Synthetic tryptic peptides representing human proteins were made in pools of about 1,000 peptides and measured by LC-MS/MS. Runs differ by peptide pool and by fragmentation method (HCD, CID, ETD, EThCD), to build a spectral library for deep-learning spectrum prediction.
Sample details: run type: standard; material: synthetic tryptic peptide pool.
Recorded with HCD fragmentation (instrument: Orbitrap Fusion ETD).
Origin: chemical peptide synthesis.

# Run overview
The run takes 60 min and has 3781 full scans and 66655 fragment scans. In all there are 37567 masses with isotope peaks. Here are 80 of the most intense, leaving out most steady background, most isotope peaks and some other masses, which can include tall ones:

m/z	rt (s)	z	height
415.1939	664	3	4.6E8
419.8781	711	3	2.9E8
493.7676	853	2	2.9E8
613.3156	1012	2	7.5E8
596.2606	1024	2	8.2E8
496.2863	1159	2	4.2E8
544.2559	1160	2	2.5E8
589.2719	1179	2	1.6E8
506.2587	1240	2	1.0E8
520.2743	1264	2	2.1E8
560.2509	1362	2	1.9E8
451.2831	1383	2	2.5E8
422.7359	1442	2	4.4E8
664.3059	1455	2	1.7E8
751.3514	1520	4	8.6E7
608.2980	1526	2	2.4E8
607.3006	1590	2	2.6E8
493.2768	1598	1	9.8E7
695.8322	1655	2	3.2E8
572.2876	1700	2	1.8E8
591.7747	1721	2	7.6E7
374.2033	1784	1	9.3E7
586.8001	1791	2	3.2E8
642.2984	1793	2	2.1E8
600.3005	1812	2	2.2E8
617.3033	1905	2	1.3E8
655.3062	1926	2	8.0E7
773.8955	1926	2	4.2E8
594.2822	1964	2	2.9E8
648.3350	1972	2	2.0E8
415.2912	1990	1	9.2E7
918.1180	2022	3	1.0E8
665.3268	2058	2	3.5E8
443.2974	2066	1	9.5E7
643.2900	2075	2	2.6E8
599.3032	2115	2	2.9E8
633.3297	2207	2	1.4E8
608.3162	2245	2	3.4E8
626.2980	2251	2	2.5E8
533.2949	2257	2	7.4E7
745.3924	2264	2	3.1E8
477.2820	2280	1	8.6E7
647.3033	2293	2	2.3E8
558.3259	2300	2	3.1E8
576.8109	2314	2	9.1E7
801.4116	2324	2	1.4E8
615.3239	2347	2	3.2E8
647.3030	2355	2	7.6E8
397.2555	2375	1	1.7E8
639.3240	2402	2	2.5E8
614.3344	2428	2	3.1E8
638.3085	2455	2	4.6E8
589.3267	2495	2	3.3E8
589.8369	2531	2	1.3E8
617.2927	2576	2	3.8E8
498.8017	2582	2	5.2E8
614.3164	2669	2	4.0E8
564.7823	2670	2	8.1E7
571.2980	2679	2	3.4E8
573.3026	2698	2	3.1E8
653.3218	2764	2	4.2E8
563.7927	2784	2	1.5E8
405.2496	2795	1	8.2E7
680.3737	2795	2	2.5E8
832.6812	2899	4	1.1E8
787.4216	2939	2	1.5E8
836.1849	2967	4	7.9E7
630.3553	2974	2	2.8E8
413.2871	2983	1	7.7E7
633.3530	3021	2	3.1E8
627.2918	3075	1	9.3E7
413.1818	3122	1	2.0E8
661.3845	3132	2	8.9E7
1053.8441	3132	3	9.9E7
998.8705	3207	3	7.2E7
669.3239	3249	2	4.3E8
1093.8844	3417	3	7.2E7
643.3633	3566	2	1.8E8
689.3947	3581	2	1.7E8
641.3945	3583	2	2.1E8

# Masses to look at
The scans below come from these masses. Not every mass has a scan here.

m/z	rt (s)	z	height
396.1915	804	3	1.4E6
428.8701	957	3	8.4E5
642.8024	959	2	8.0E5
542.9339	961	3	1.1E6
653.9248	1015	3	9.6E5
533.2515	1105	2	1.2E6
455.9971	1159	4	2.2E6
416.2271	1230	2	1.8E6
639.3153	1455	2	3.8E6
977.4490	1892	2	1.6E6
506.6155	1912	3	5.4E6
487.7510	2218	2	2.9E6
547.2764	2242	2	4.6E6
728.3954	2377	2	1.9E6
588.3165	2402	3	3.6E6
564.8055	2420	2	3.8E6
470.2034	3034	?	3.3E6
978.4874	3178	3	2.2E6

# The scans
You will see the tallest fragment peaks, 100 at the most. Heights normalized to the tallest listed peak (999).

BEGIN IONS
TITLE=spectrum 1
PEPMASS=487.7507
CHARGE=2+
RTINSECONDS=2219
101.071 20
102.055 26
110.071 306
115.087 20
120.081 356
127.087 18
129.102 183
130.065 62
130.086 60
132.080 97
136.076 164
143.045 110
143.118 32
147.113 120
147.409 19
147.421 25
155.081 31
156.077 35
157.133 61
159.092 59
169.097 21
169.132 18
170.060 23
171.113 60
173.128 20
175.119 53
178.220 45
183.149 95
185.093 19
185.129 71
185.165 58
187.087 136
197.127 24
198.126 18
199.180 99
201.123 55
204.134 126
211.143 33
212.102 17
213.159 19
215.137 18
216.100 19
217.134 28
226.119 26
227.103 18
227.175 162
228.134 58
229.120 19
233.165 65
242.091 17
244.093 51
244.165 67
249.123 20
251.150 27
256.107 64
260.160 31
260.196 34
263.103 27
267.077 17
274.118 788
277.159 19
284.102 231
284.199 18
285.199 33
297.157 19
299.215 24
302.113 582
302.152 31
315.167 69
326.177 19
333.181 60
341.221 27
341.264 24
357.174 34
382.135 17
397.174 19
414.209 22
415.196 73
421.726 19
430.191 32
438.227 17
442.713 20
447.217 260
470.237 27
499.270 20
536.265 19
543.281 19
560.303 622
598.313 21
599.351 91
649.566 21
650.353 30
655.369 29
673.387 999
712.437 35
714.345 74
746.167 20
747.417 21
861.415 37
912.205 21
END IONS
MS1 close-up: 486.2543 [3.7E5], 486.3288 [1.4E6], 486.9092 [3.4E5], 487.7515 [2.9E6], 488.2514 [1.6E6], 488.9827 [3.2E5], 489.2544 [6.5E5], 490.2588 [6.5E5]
Possible sequences: {"DWLLNEGK": 0.99}
Fragment ions:
102.06 Imm-E
129.10 y1-H2O
130.09 y1-NH3
147.11 y1
159.09 Imm-W
199.18 int(LL-CO)
204.13 y2
216.10 int(NE-CO)
227.18 int(LL)
228.13 int(LN)
244.09 int(NE)
274.12 a2
284.10 b2-H2O
302.11 b2
315.17 y3-H2O
341.22 int(LLN)
357.17 int(LNE)
415.20 b3
421.73 y7-NH3++
430.19 y4-NH3
447.22 y4
543.28 y5-NH3
560.30 y5
673.39 y6

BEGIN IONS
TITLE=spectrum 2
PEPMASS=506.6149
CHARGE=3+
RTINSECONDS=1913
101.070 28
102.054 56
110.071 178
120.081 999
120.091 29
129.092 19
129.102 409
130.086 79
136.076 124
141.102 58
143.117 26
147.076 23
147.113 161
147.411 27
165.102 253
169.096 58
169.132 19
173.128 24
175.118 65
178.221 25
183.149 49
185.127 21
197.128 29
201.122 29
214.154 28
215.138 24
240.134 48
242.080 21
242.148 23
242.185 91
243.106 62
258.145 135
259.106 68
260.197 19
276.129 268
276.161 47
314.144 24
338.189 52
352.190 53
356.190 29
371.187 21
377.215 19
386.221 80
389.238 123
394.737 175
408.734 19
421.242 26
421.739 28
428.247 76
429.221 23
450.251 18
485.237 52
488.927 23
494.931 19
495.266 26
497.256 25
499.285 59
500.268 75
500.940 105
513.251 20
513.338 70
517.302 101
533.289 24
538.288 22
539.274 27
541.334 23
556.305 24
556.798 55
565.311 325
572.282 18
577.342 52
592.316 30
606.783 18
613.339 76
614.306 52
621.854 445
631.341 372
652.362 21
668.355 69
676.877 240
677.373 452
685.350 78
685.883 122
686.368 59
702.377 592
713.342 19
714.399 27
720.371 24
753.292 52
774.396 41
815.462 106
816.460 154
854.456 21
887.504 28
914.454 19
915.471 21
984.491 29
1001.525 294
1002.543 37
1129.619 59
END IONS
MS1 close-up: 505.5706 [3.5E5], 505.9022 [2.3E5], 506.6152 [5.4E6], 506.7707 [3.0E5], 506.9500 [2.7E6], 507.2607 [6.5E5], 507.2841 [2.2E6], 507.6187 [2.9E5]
Possible sequences: {"FQIKGEIANQLEK": 0.99}
Fragment ions:
101.07 Imm-Q
102.05 Imm-E
120.08 Imm-F
129.10 y1-H2O
130.09 y1-NH3
147.11 y1
185.13 int(IA)
214.15 int(QI-CO)
242.15 int(QI)
242.19 int(IK)
243.11 int(NQ)
258.15 y2-H2O
259.11 b2-NH3
276.13 b2
276.16 y2
314.14 int(ANQ)
352.19 b6++
356.19 int(NQL)
371.19 int(QLE)
377.22 y10+++
389.24 y3
408.73 b7++
428.25 int(IKGE)
485.24 int(NQLE)
499.29 y4-H2O
500.94 p-NH3+++
517.30 b4
556.80 b10-NH3++
565.31 b10++
613.34 y5-H2O
614.31 y5-NH3
621.85 b11++
631.34 y5
676.88 y12-H2O++
677.37 b12-H2O++
685.35 b6-H2O
685.88 y12++
686.37 b12++
702.38 y6
815.46 y7
816.46 b7
887.50 b8
984.49 b9-NH3
1001.53 b9
1002.54 b9 iso1
1129.62 b10

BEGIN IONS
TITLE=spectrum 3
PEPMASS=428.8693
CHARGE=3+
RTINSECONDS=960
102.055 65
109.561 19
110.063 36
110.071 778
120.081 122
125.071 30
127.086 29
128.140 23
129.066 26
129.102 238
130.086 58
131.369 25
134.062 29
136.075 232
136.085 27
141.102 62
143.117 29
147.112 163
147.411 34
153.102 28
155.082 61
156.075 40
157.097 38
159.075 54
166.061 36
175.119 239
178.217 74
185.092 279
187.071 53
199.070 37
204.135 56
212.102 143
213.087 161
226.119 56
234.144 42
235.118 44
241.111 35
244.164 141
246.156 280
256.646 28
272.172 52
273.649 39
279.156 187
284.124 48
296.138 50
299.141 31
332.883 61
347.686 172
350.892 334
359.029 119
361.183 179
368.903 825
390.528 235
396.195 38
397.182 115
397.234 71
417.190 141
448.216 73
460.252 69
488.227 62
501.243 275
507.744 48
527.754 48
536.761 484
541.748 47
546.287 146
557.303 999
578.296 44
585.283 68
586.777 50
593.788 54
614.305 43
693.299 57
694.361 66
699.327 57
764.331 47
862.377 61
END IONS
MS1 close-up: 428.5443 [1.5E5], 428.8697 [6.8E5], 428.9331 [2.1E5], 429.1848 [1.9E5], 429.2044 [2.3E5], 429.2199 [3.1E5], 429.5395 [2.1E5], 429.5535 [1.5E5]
Possible sequences: {"DPAGSYHPVGER": 0.99}
Fragment ions:
102.06 Imm-E
110.07 Imm-H
129.07 int(AG)
129.10 int(VG-CO)
136.08 Imm-Y
157.10 int(VG)
159.08 int(GE-CO)
175.12 y1
185.09 a2
187.07 int(GE)
213.09 b2
226.12 int(PAG)
235.12 int(HP)
279.16 y5++
284.12 b3
347.69 y6++
361.18 y3
390.53 y11+++
460.25 y4
501.24 y9++
527.75 y10-H2O++
536.76 y10++
557.30 y5
585.28 y11++
694.36 y6

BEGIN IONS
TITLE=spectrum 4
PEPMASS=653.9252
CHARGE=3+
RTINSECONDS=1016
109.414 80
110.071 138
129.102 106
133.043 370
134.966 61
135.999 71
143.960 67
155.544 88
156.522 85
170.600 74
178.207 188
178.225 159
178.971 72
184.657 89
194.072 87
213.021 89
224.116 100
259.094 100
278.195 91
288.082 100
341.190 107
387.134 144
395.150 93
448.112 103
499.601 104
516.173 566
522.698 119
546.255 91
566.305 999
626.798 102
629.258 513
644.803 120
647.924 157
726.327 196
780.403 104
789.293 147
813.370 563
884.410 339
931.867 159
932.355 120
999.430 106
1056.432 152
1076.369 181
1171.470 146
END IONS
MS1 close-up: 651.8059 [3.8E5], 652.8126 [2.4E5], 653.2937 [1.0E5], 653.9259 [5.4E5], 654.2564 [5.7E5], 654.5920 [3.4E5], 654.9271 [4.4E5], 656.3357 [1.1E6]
Possible sequences: {"PC(cam)EELC(cam)DGDASC(cam)PQGHK": 0.99}
Fragment ions:
110.07 Imm-H
129.10 y1-H2O
133.04 Imm-C(cam)
259.09 int(EE)
288.08 int(DGD)
341.19 y3
387.13 b3
448.11 int(C(cam)DGD)
516.17 b4
566.31 y5
629.26 b5
647.92 p-H2O+++
726.33 y6
789.29 b6
813.37 y7
884.41 y8
931.87 y16++
932.36 y16++ iso1
999.43 y9
1056.43 y10
1076.37 b9
1171.47 y11

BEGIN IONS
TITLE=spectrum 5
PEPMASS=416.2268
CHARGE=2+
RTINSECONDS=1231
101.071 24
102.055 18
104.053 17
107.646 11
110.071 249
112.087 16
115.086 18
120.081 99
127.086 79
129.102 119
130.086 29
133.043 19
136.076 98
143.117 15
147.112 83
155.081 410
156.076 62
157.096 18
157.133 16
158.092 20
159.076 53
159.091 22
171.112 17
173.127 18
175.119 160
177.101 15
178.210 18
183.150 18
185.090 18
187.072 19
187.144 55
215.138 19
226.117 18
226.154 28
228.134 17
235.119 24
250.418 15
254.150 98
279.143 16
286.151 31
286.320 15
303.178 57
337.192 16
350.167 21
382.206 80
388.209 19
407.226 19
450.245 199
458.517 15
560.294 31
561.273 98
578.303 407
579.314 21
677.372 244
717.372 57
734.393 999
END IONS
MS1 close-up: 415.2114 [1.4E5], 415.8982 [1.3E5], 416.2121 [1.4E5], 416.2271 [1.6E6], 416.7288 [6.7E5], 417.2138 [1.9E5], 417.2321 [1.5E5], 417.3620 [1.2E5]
Possible sequences: {"PGVQFQR": 0.99}
Fragment ions:
101.07 Imm-Q
112.09 Imm-R-NH3
120.08 Imm-F
127.09 a2
129.10 int(GV-CO)
155.08 b2
157.10 int(GV)
158.09 y1-NH3
175.12 y1
226.15 a3
228.13 int(VQ)
254.15 b3
286.15 y2-NH3
303.18 y2
382.21 b4
407.23 p-H2O++
450.25 y3
560.29 y4-H2O
561.27 y4-NH3
578.30 y4
579.31 y4 iso1
677.37 y5
717.37 y6-NH3
734.39 y6

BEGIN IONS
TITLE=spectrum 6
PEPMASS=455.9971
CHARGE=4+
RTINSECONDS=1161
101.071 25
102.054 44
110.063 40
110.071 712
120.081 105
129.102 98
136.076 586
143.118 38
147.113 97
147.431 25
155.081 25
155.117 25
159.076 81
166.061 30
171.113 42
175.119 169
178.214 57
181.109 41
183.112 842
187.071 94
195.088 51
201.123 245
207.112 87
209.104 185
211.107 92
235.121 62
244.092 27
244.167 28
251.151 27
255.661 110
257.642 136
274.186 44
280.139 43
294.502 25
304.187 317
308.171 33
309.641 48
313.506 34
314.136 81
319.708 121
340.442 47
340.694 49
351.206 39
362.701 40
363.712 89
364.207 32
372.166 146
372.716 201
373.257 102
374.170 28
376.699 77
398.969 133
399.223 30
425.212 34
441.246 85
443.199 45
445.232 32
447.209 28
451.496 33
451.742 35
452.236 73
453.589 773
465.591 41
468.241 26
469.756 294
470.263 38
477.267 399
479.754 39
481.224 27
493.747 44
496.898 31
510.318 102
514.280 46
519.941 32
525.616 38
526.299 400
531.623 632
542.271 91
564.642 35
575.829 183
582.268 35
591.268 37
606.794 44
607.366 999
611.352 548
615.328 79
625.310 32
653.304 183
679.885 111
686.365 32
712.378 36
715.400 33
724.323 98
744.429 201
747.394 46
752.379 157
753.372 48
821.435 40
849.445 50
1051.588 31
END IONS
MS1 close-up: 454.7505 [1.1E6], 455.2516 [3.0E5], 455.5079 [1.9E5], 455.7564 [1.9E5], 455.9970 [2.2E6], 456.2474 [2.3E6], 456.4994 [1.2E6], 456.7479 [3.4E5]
Possible sequences: {"EVYAHAVLGHHPHVVR": 0.99}
Fragment ions:
102.05 a1
110.07 Imm-H
136.08 Imm-Y
143.12 int(AV-CO)
171.11 int(AV)
175.12 y1
181.11 int(AH-CO)
195.09 int(GH)
201.12 a2
209.10 int(AH)
211.11 b2-H2O
235.12 int(HP)
255.66 y4++
274.19 y2
280.14 int(AHA)
294.50 y7+++
304.19 y5++
308.17 int(HAV)
313.51 y8+++
351.21 y9+++
364.21 y6-NH3++
372.17 int(YAH)
372.72 y6++
373.26 y3
374.17 b3-H2O
398.97 y14++++
399.22 y14++++ iso1
441.25 y7++
443.20 int(YAHA)
445.23 int(LGHH)
451.50 p-H2O++++
451.74 p-NH3++++
453.59 y12+++
469.76 y8++
470.26 y8++ iso1
477.27 y13+++
510.32 y4
526.30 y9++
531.62 y14+++
564.64 y15+++
575.83 y10++
582.27 b5-H2O
607.37 y5
611.35 y11++
653.30 b6-H2O
679.89 y12++
715.40 y13++
744.43 y6
752.38 b7-H2O
753.37 b7-H2O iso1
1051.59 y9

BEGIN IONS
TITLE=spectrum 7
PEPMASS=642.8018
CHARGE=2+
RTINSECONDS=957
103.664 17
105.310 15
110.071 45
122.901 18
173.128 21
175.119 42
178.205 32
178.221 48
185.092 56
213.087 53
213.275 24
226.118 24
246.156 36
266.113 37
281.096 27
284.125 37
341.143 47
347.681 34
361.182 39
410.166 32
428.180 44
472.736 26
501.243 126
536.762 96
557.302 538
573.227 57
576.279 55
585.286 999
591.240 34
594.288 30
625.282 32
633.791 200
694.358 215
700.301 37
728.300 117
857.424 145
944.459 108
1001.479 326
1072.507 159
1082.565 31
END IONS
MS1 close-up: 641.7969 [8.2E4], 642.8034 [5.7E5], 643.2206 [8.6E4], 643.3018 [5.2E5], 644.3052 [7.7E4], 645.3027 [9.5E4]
Same neutral mass as scan 3, in a different charge state and at about the same time. The peaks in common include scan 3's y1, y3, y5, y6, y6++, y9++, y10++ and y11++.
Possible sequences: {"DPAGSYHPVGER": 0.99}
Fragment ions:
110.07 Imm-H
175.12 y1
185.09 a2
213.09 b2
226.12 int(PAG)
266.11 b3-H2O
284.13 b3
341.14 b4
347.68 y6++
361.18 y3
410.17 b5-H2O
428.18 b5
472.74 y8++
501.24 y9++
536.76 y10++
557.30 y5
573.23 b6-H2O
576.28 y11-H2O++
585.29 y11++
591.24 b6
633.79 p-H2O++
694.36 y6
700.30 a7
728.30 b7
857.42 y7
944.46 y8
1001.48 y9
1072.51 y10

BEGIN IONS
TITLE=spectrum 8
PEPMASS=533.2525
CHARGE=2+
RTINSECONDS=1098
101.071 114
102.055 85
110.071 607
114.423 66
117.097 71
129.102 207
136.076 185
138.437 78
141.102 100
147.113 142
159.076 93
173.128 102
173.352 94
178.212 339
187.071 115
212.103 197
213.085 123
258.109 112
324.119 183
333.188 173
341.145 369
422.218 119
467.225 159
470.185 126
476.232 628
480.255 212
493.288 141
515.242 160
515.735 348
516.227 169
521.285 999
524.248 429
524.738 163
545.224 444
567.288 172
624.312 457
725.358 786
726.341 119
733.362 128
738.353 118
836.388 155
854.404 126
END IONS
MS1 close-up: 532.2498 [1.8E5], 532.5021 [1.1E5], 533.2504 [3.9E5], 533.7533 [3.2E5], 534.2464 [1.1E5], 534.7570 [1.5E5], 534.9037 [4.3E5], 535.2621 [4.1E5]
Possible sequences: {"NPETGSFGTR": 0.99}
Fragment ions:
102.06 Imm-E
159.08 int(TG)
212.10 b2
324.12 b3-NH3
333.19 y3
341.15 b3
467.23 y9-H2O++
476.23 y9++
480.26 y4
524.25 p-H2O++
524.74 p-NH3++
567.29 y5
624.31 y6
725.36 y7
836.39 y8-H2O
854.40 y8

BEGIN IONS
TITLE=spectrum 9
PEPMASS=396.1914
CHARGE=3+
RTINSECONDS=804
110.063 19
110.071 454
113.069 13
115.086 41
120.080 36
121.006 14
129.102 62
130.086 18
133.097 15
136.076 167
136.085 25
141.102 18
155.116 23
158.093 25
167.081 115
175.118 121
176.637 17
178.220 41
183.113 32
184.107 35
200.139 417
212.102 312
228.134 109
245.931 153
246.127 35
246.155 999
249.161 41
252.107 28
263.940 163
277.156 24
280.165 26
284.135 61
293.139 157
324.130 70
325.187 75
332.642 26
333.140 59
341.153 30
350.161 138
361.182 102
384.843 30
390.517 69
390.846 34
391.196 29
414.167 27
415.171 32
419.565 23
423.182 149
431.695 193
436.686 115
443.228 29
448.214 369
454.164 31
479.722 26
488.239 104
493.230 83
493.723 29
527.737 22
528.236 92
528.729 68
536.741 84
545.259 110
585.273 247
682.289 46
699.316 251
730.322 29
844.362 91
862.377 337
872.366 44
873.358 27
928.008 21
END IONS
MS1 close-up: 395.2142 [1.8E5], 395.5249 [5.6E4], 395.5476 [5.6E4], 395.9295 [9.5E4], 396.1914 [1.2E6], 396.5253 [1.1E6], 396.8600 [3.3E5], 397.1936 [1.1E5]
Possible sequences: {"PNIYNHSDAR": 0.99}
Fragment ions:
110.07 Imm-H
136.08 Imm-Y
158.09 y1-NH3
175.12 y1
184.11 a2
200.14 int(NI-CO)
212.10 b2
228.13 int(NI)
246.16 y2
249.16 int(IY-CO)
252.11 int(NH)
277.16 int(IY)
284.14 y5-H2O++
293.14 y5++
325.19 b3
341.15 y6-H2O++
350.16 y6++
361.18 y3
390.52 p-NH3+++
390.85 p-NH3+++ iso1
391.20 int(NIY)
415.17 int(YNH)
423.18 y7-NH3++
431.70 y7++
448.21 y4
454.16 int(NHSD)
479.72 y8-NH3++
536.74 y9-NH3++
545.26 y9++
585.27 y5
682.29 y6-NH3
699.32 y6
844.36 y7-H2O
862.38 y7

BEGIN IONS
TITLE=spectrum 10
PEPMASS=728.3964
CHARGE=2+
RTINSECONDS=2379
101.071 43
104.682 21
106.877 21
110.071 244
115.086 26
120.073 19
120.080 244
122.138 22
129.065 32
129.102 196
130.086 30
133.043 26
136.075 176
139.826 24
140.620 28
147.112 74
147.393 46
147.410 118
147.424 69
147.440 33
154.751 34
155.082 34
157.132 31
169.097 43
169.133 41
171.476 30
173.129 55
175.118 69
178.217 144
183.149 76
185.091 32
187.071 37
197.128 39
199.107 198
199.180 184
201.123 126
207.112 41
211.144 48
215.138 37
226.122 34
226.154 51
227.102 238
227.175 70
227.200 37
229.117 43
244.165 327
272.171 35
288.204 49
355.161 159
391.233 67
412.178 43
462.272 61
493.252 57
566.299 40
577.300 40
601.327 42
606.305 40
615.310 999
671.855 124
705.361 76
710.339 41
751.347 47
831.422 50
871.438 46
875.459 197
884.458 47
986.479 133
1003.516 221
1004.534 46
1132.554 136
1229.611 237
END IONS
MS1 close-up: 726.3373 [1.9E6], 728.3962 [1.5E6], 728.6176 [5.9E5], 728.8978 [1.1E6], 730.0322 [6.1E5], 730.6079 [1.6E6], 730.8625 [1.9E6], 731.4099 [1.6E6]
Possible sequences: {"LLPEQGIQDAFPK": 0.99}
Fragment ions:
101.07 Imm-Q
120.08 Imm-F
129.10 y1-H2O
130.09 y1-NH3
147.11 y1
183.15 int(LP-CO)
187.07 int(DA)
199.11 int(PE-CO)
199.18 a2
211.14 int(LP)
226.15 y2-H2O
227.10 int(PE)
227.18 b2
244.17 y2
355.16 int(PEQ)
391.23 y3
412.18 int(PEQG)
462.27 y4
493.25 y9-H2O++
577.30 y5
606.31 y11-H2O++
615.31 y11++
671.86 y12++
705.36 y6
875.46 y8
1003.52 y9
1004.53 y9 iso1
1132.55 y10
1229.61 y11

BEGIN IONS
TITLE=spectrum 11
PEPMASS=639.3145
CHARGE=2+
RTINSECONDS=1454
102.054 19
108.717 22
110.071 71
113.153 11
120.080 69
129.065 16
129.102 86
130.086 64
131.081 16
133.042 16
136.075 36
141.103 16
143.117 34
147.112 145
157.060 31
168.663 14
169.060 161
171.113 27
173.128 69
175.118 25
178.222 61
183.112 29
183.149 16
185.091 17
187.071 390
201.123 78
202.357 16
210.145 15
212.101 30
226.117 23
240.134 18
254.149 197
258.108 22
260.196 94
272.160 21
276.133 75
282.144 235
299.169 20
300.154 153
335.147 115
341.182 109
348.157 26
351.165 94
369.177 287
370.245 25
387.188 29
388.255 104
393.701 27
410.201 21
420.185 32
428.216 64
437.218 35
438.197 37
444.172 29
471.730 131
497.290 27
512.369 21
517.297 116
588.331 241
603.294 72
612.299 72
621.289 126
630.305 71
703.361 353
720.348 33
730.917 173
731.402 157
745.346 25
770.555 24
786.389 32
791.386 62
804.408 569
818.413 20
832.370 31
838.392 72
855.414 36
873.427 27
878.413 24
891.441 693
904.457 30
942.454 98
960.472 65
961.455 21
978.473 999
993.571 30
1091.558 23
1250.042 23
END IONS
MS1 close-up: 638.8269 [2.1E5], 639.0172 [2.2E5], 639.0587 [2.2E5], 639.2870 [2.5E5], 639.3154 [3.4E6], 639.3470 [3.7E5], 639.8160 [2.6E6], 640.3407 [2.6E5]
Possible sequences: {"EGLSSTDAEQLK": 0.99}
Fragment ions:
102.05 a1
129.10 y1-H2O
130.09 y1-NH3
143.12 int(GL-CO)
147.11 y1
169.06 b2-H2O
171.11 int(GL)
173.13 int(LS-CO)
183.11 int(LS-H2O)
187.07 b2
201.12 int(LS)
258.11 int(EQ)
260.20 y2
272.16 a3
282.14 b3-H2O
300.15 b3
369.18 b4-H2O
370.25 y3-H2O
387.19 b4
388.26 y3
393.70 y7-H2O++
437.22 y8-H2O++
444.17 int(DAEQ)
517.30 y4
588.33 y5
630.31 p-H2O++
703.36 y6
804.41 y7
873.43 y8-H2O
891.44 y8
978.47 y9
1091.56 y10

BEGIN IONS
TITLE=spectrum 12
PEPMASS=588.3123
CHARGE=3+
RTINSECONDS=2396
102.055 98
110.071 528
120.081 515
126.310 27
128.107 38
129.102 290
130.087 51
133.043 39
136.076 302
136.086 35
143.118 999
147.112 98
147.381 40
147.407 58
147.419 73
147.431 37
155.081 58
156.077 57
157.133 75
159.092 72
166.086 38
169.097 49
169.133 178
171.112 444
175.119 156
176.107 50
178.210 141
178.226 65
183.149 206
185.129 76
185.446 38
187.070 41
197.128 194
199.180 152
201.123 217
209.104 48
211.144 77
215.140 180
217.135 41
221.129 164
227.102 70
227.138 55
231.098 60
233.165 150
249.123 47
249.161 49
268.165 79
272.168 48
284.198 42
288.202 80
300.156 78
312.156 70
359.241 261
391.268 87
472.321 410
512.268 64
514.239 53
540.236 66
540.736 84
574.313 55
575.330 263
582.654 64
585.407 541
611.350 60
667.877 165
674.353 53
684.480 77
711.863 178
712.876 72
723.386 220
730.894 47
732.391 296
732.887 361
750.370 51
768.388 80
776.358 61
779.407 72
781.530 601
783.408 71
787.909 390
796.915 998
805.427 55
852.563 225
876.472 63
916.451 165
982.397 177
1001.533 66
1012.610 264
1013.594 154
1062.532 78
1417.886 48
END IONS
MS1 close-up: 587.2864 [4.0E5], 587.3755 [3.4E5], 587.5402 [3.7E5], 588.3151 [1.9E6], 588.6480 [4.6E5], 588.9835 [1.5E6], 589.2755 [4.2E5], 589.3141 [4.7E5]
Possible sequences: {"GLEENAHC(cam)APVLLALR": 0.99}
Fragment ions:
102.06 Imm-E
110.07 Imm-H
133.04 Imm-C(cam)
143.12 a2
157.13 int(LA-CO)
169.10 int(AP)
169.13 int(PV-CO)
171.11 b2
175.12 y1
185.13 int(LA)
197.13 int(PV)
209.10 int(AH)
268.17 int(APV)
288.20 y2
300.16 b3
359.24 y3
391.27 y7++
472.32 y4
540.24 b10++
540.74 b10++ iso1
575.33 y10++
585.41 y5
667.88 y12++
684.48 y6
723.39 y13-H2O++
732.39 y13++
732.89 y13++ iso1
781.53 y7
787.91 y14-H2O++
796.92 y14++
852.56 y8
982.40 b9
1012.61 y9

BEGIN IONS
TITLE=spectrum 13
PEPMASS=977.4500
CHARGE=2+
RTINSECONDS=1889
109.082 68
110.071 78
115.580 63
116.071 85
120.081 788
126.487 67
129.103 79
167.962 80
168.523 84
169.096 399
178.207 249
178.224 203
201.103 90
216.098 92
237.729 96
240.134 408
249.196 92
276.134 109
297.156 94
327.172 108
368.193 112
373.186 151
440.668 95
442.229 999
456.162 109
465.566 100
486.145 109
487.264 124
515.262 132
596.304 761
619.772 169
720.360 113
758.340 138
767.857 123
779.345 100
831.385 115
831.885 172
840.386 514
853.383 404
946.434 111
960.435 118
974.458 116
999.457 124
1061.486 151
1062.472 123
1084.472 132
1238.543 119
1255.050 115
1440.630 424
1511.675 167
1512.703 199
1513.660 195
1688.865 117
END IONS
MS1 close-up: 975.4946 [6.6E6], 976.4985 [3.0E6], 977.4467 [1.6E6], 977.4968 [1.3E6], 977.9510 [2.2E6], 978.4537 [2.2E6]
Possible sequences: {"AGFPAASQYAHPC(cam)PGPPTAG": 0.90}
Fragment ions:
110.07 Imm-H
120.08 Imm-F
169.10 int(PA)
216.10 int(SQ)
240.13 int(PAA)
276.13 b3
327.17 y4-H2O
373.19 b4
442.23 y5
487.26 a6
515.26 b6
596.30 y7
853.38 y9
946.43 b10-H2O
1061.49 y11
1062.47 y11 iso1
1084.47 b11-NH3

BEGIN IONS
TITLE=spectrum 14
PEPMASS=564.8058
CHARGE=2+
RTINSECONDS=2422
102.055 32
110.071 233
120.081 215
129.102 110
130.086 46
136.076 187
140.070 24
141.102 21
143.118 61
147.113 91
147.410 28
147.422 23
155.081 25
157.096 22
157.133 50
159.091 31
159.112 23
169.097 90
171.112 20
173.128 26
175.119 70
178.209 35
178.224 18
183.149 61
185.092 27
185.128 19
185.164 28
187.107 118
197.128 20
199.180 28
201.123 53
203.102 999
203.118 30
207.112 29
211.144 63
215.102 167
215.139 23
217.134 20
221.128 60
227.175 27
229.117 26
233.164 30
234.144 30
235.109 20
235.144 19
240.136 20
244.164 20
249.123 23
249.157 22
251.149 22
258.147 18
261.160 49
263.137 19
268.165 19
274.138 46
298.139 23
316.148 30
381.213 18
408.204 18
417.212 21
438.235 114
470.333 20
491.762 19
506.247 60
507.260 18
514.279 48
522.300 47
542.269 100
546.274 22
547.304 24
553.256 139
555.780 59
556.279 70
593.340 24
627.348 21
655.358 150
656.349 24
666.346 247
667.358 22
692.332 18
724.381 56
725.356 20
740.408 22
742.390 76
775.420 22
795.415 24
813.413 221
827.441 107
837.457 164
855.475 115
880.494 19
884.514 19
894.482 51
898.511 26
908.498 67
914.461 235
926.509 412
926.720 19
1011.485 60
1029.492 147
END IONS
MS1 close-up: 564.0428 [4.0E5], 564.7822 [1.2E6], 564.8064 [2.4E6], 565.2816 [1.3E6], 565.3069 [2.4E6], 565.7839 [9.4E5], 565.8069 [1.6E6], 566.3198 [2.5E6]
Possible sequences: {"VSFAHLSLAPS": 0.99}
Fragment ions:
110.07 Imm-H
120.08 Imm-F
157.13 int(LA-CO)
159.11 a2
169.10 b2-H2O
173.13 int(LS-CO)
185.09 y2-H2O
185.13 int(LA)
187.11 b2
201.12 int(LS)
203.10 y2
207.11 int(SF-CO)
235.11 int(SF)
251.15 int(HL)
274.14 y3
514.28 a5
542.27 b5
556.28 p-NH3++
655.36 b6
724.38 y7
742.39 b7
795.42 y8
837.46 b8-H2O
855.48 b8
898.51 a9
908.50 b9-H2O
926.51 b9

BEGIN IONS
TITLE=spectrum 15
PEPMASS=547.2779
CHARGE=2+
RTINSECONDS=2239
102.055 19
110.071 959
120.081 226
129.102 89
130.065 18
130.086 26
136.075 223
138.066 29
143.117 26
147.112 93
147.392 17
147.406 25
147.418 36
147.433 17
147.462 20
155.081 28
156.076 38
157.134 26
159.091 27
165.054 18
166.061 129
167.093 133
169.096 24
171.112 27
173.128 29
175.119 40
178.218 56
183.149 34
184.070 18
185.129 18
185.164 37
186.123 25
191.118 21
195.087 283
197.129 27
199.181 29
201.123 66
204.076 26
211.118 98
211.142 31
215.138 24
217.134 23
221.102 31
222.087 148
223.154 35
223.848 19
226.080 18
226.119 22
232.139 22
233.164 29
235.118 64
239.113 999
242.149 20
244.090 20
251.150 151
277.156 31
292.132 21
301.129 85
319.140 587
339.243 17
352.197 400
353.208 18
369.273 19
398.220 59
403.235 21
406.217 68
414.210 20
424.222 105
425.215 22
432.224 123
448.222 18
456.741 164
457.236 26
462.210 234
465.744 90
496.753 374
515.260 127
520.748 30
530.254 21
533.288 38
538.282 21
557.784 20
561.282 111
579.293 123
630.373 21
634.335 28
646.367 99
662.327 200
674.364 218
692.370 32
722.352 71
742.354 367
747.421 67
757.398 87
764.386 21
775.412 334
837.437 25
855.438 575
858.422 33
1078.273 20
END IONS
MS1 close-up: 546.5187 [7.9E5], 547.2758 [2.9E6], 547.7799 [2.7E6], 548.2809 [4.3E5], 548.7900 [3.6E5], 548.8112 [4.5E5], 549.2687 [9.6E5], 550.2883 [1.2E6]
Possible sequences: {"THLYFLHY": 0.99}
Fragment ions:
110.07 Imm-H
120.08 Imm-F
136.08 Imm-Y
211.12 a2
221.10 b2-H2O
223.15 int(HL-CO)
239.11 b2
251.15 int(HL)
277.16 int(LY)
301.13 y2-H2O
319.14 y2
352.20 b3
398.22 int(FLH)
414.21 y3-H2O
424.22 int(LYF)
432.22 y3
456.74 b7++
457.24 b7++ iso1
496.75 y7++
515.26 b4
561.28 y4-H2O
579.29 y4
634.34 a5
662.33 b5
742.35 y5
747.42 a6
757.40 b6-H2O
775.41 b6
855.44 y6

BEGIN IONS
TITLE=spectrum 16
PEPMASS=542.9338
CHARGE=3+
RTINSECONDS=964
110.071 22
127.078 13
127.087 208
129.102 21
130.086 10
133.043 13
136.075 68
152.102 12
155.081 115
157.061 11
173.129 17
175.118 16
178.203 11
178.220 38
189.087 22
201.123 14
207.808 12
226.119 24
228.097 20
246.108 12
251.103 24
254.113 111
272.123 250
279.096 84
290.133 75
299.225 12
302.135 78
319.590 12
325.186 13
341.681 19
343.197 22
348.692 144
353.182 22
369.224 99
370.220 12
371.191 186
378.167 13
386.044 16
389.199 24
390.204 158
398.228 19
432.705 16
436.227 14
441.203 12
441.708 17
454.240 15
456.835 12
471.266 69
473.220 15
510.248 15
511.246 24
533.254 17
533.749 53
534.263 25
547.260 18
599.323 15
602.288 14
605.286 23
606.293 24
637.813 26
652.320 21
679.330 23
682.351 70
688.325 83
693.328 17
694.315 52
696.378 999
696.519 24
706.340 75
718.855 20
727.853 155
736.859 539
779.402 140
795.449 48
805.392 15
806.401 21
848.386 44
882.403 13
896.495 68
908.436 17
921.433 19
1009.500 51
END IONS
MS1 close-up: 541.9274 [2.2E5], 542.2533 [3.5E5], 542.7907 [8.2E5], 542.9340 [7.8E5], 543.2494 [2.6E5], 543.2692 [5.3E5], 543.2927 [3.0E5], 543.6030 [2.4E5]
Possible sequences: {"GPPTAGHTEPPSEPPR": 0.99}
Fragment ions:
110.07 Imm-H
127.09 a2
155.08 b2
175.12 y1
325.19 a4
341.68 y6++
353.18 b4
369.22 y3
390.20 y7++
473.22 b10++
602.29 y11++
605.29 int(PPSEPP)
637.81 y12++
679.33 y13-H2O++
682.35 y6
688.33 y13++
727.85 y14-H2O++
736.86 y14++
779.40 y7
848.39 b9
908.44 y8
1009.50 y9

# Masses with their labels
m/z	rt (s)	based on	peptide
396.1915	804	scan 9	PNIYNHSDAR
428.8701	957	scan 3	DPAGSYHPVGER
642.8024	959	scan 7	DPAGSYHPVGER
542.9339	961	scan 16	GPPTAGHTEPPSEPPR
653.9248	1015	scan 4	PC(cam)EELC(cam)DGDASC(cam)PQGHK
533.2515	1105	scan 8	NPETGSFGTR
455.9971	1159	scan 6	EVYAHAVLGHHPHVVR
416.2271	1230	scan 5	PGVQFQR
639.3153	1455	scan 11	EGLSSTDAEQLK
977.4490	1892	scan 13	AGFPAASQYAHPC(cam)PGPPTAG
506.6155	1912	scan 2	FQIKGEIANQLEK
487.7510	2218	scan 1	DWLLNEGK
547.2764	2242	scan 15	THLYFLHY
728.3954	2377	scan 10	LLPEQGIQDAFPK
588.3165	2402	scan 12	GLEENAHC(cam)APVLLALR
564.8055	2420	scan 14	VSFAHLSLAPS
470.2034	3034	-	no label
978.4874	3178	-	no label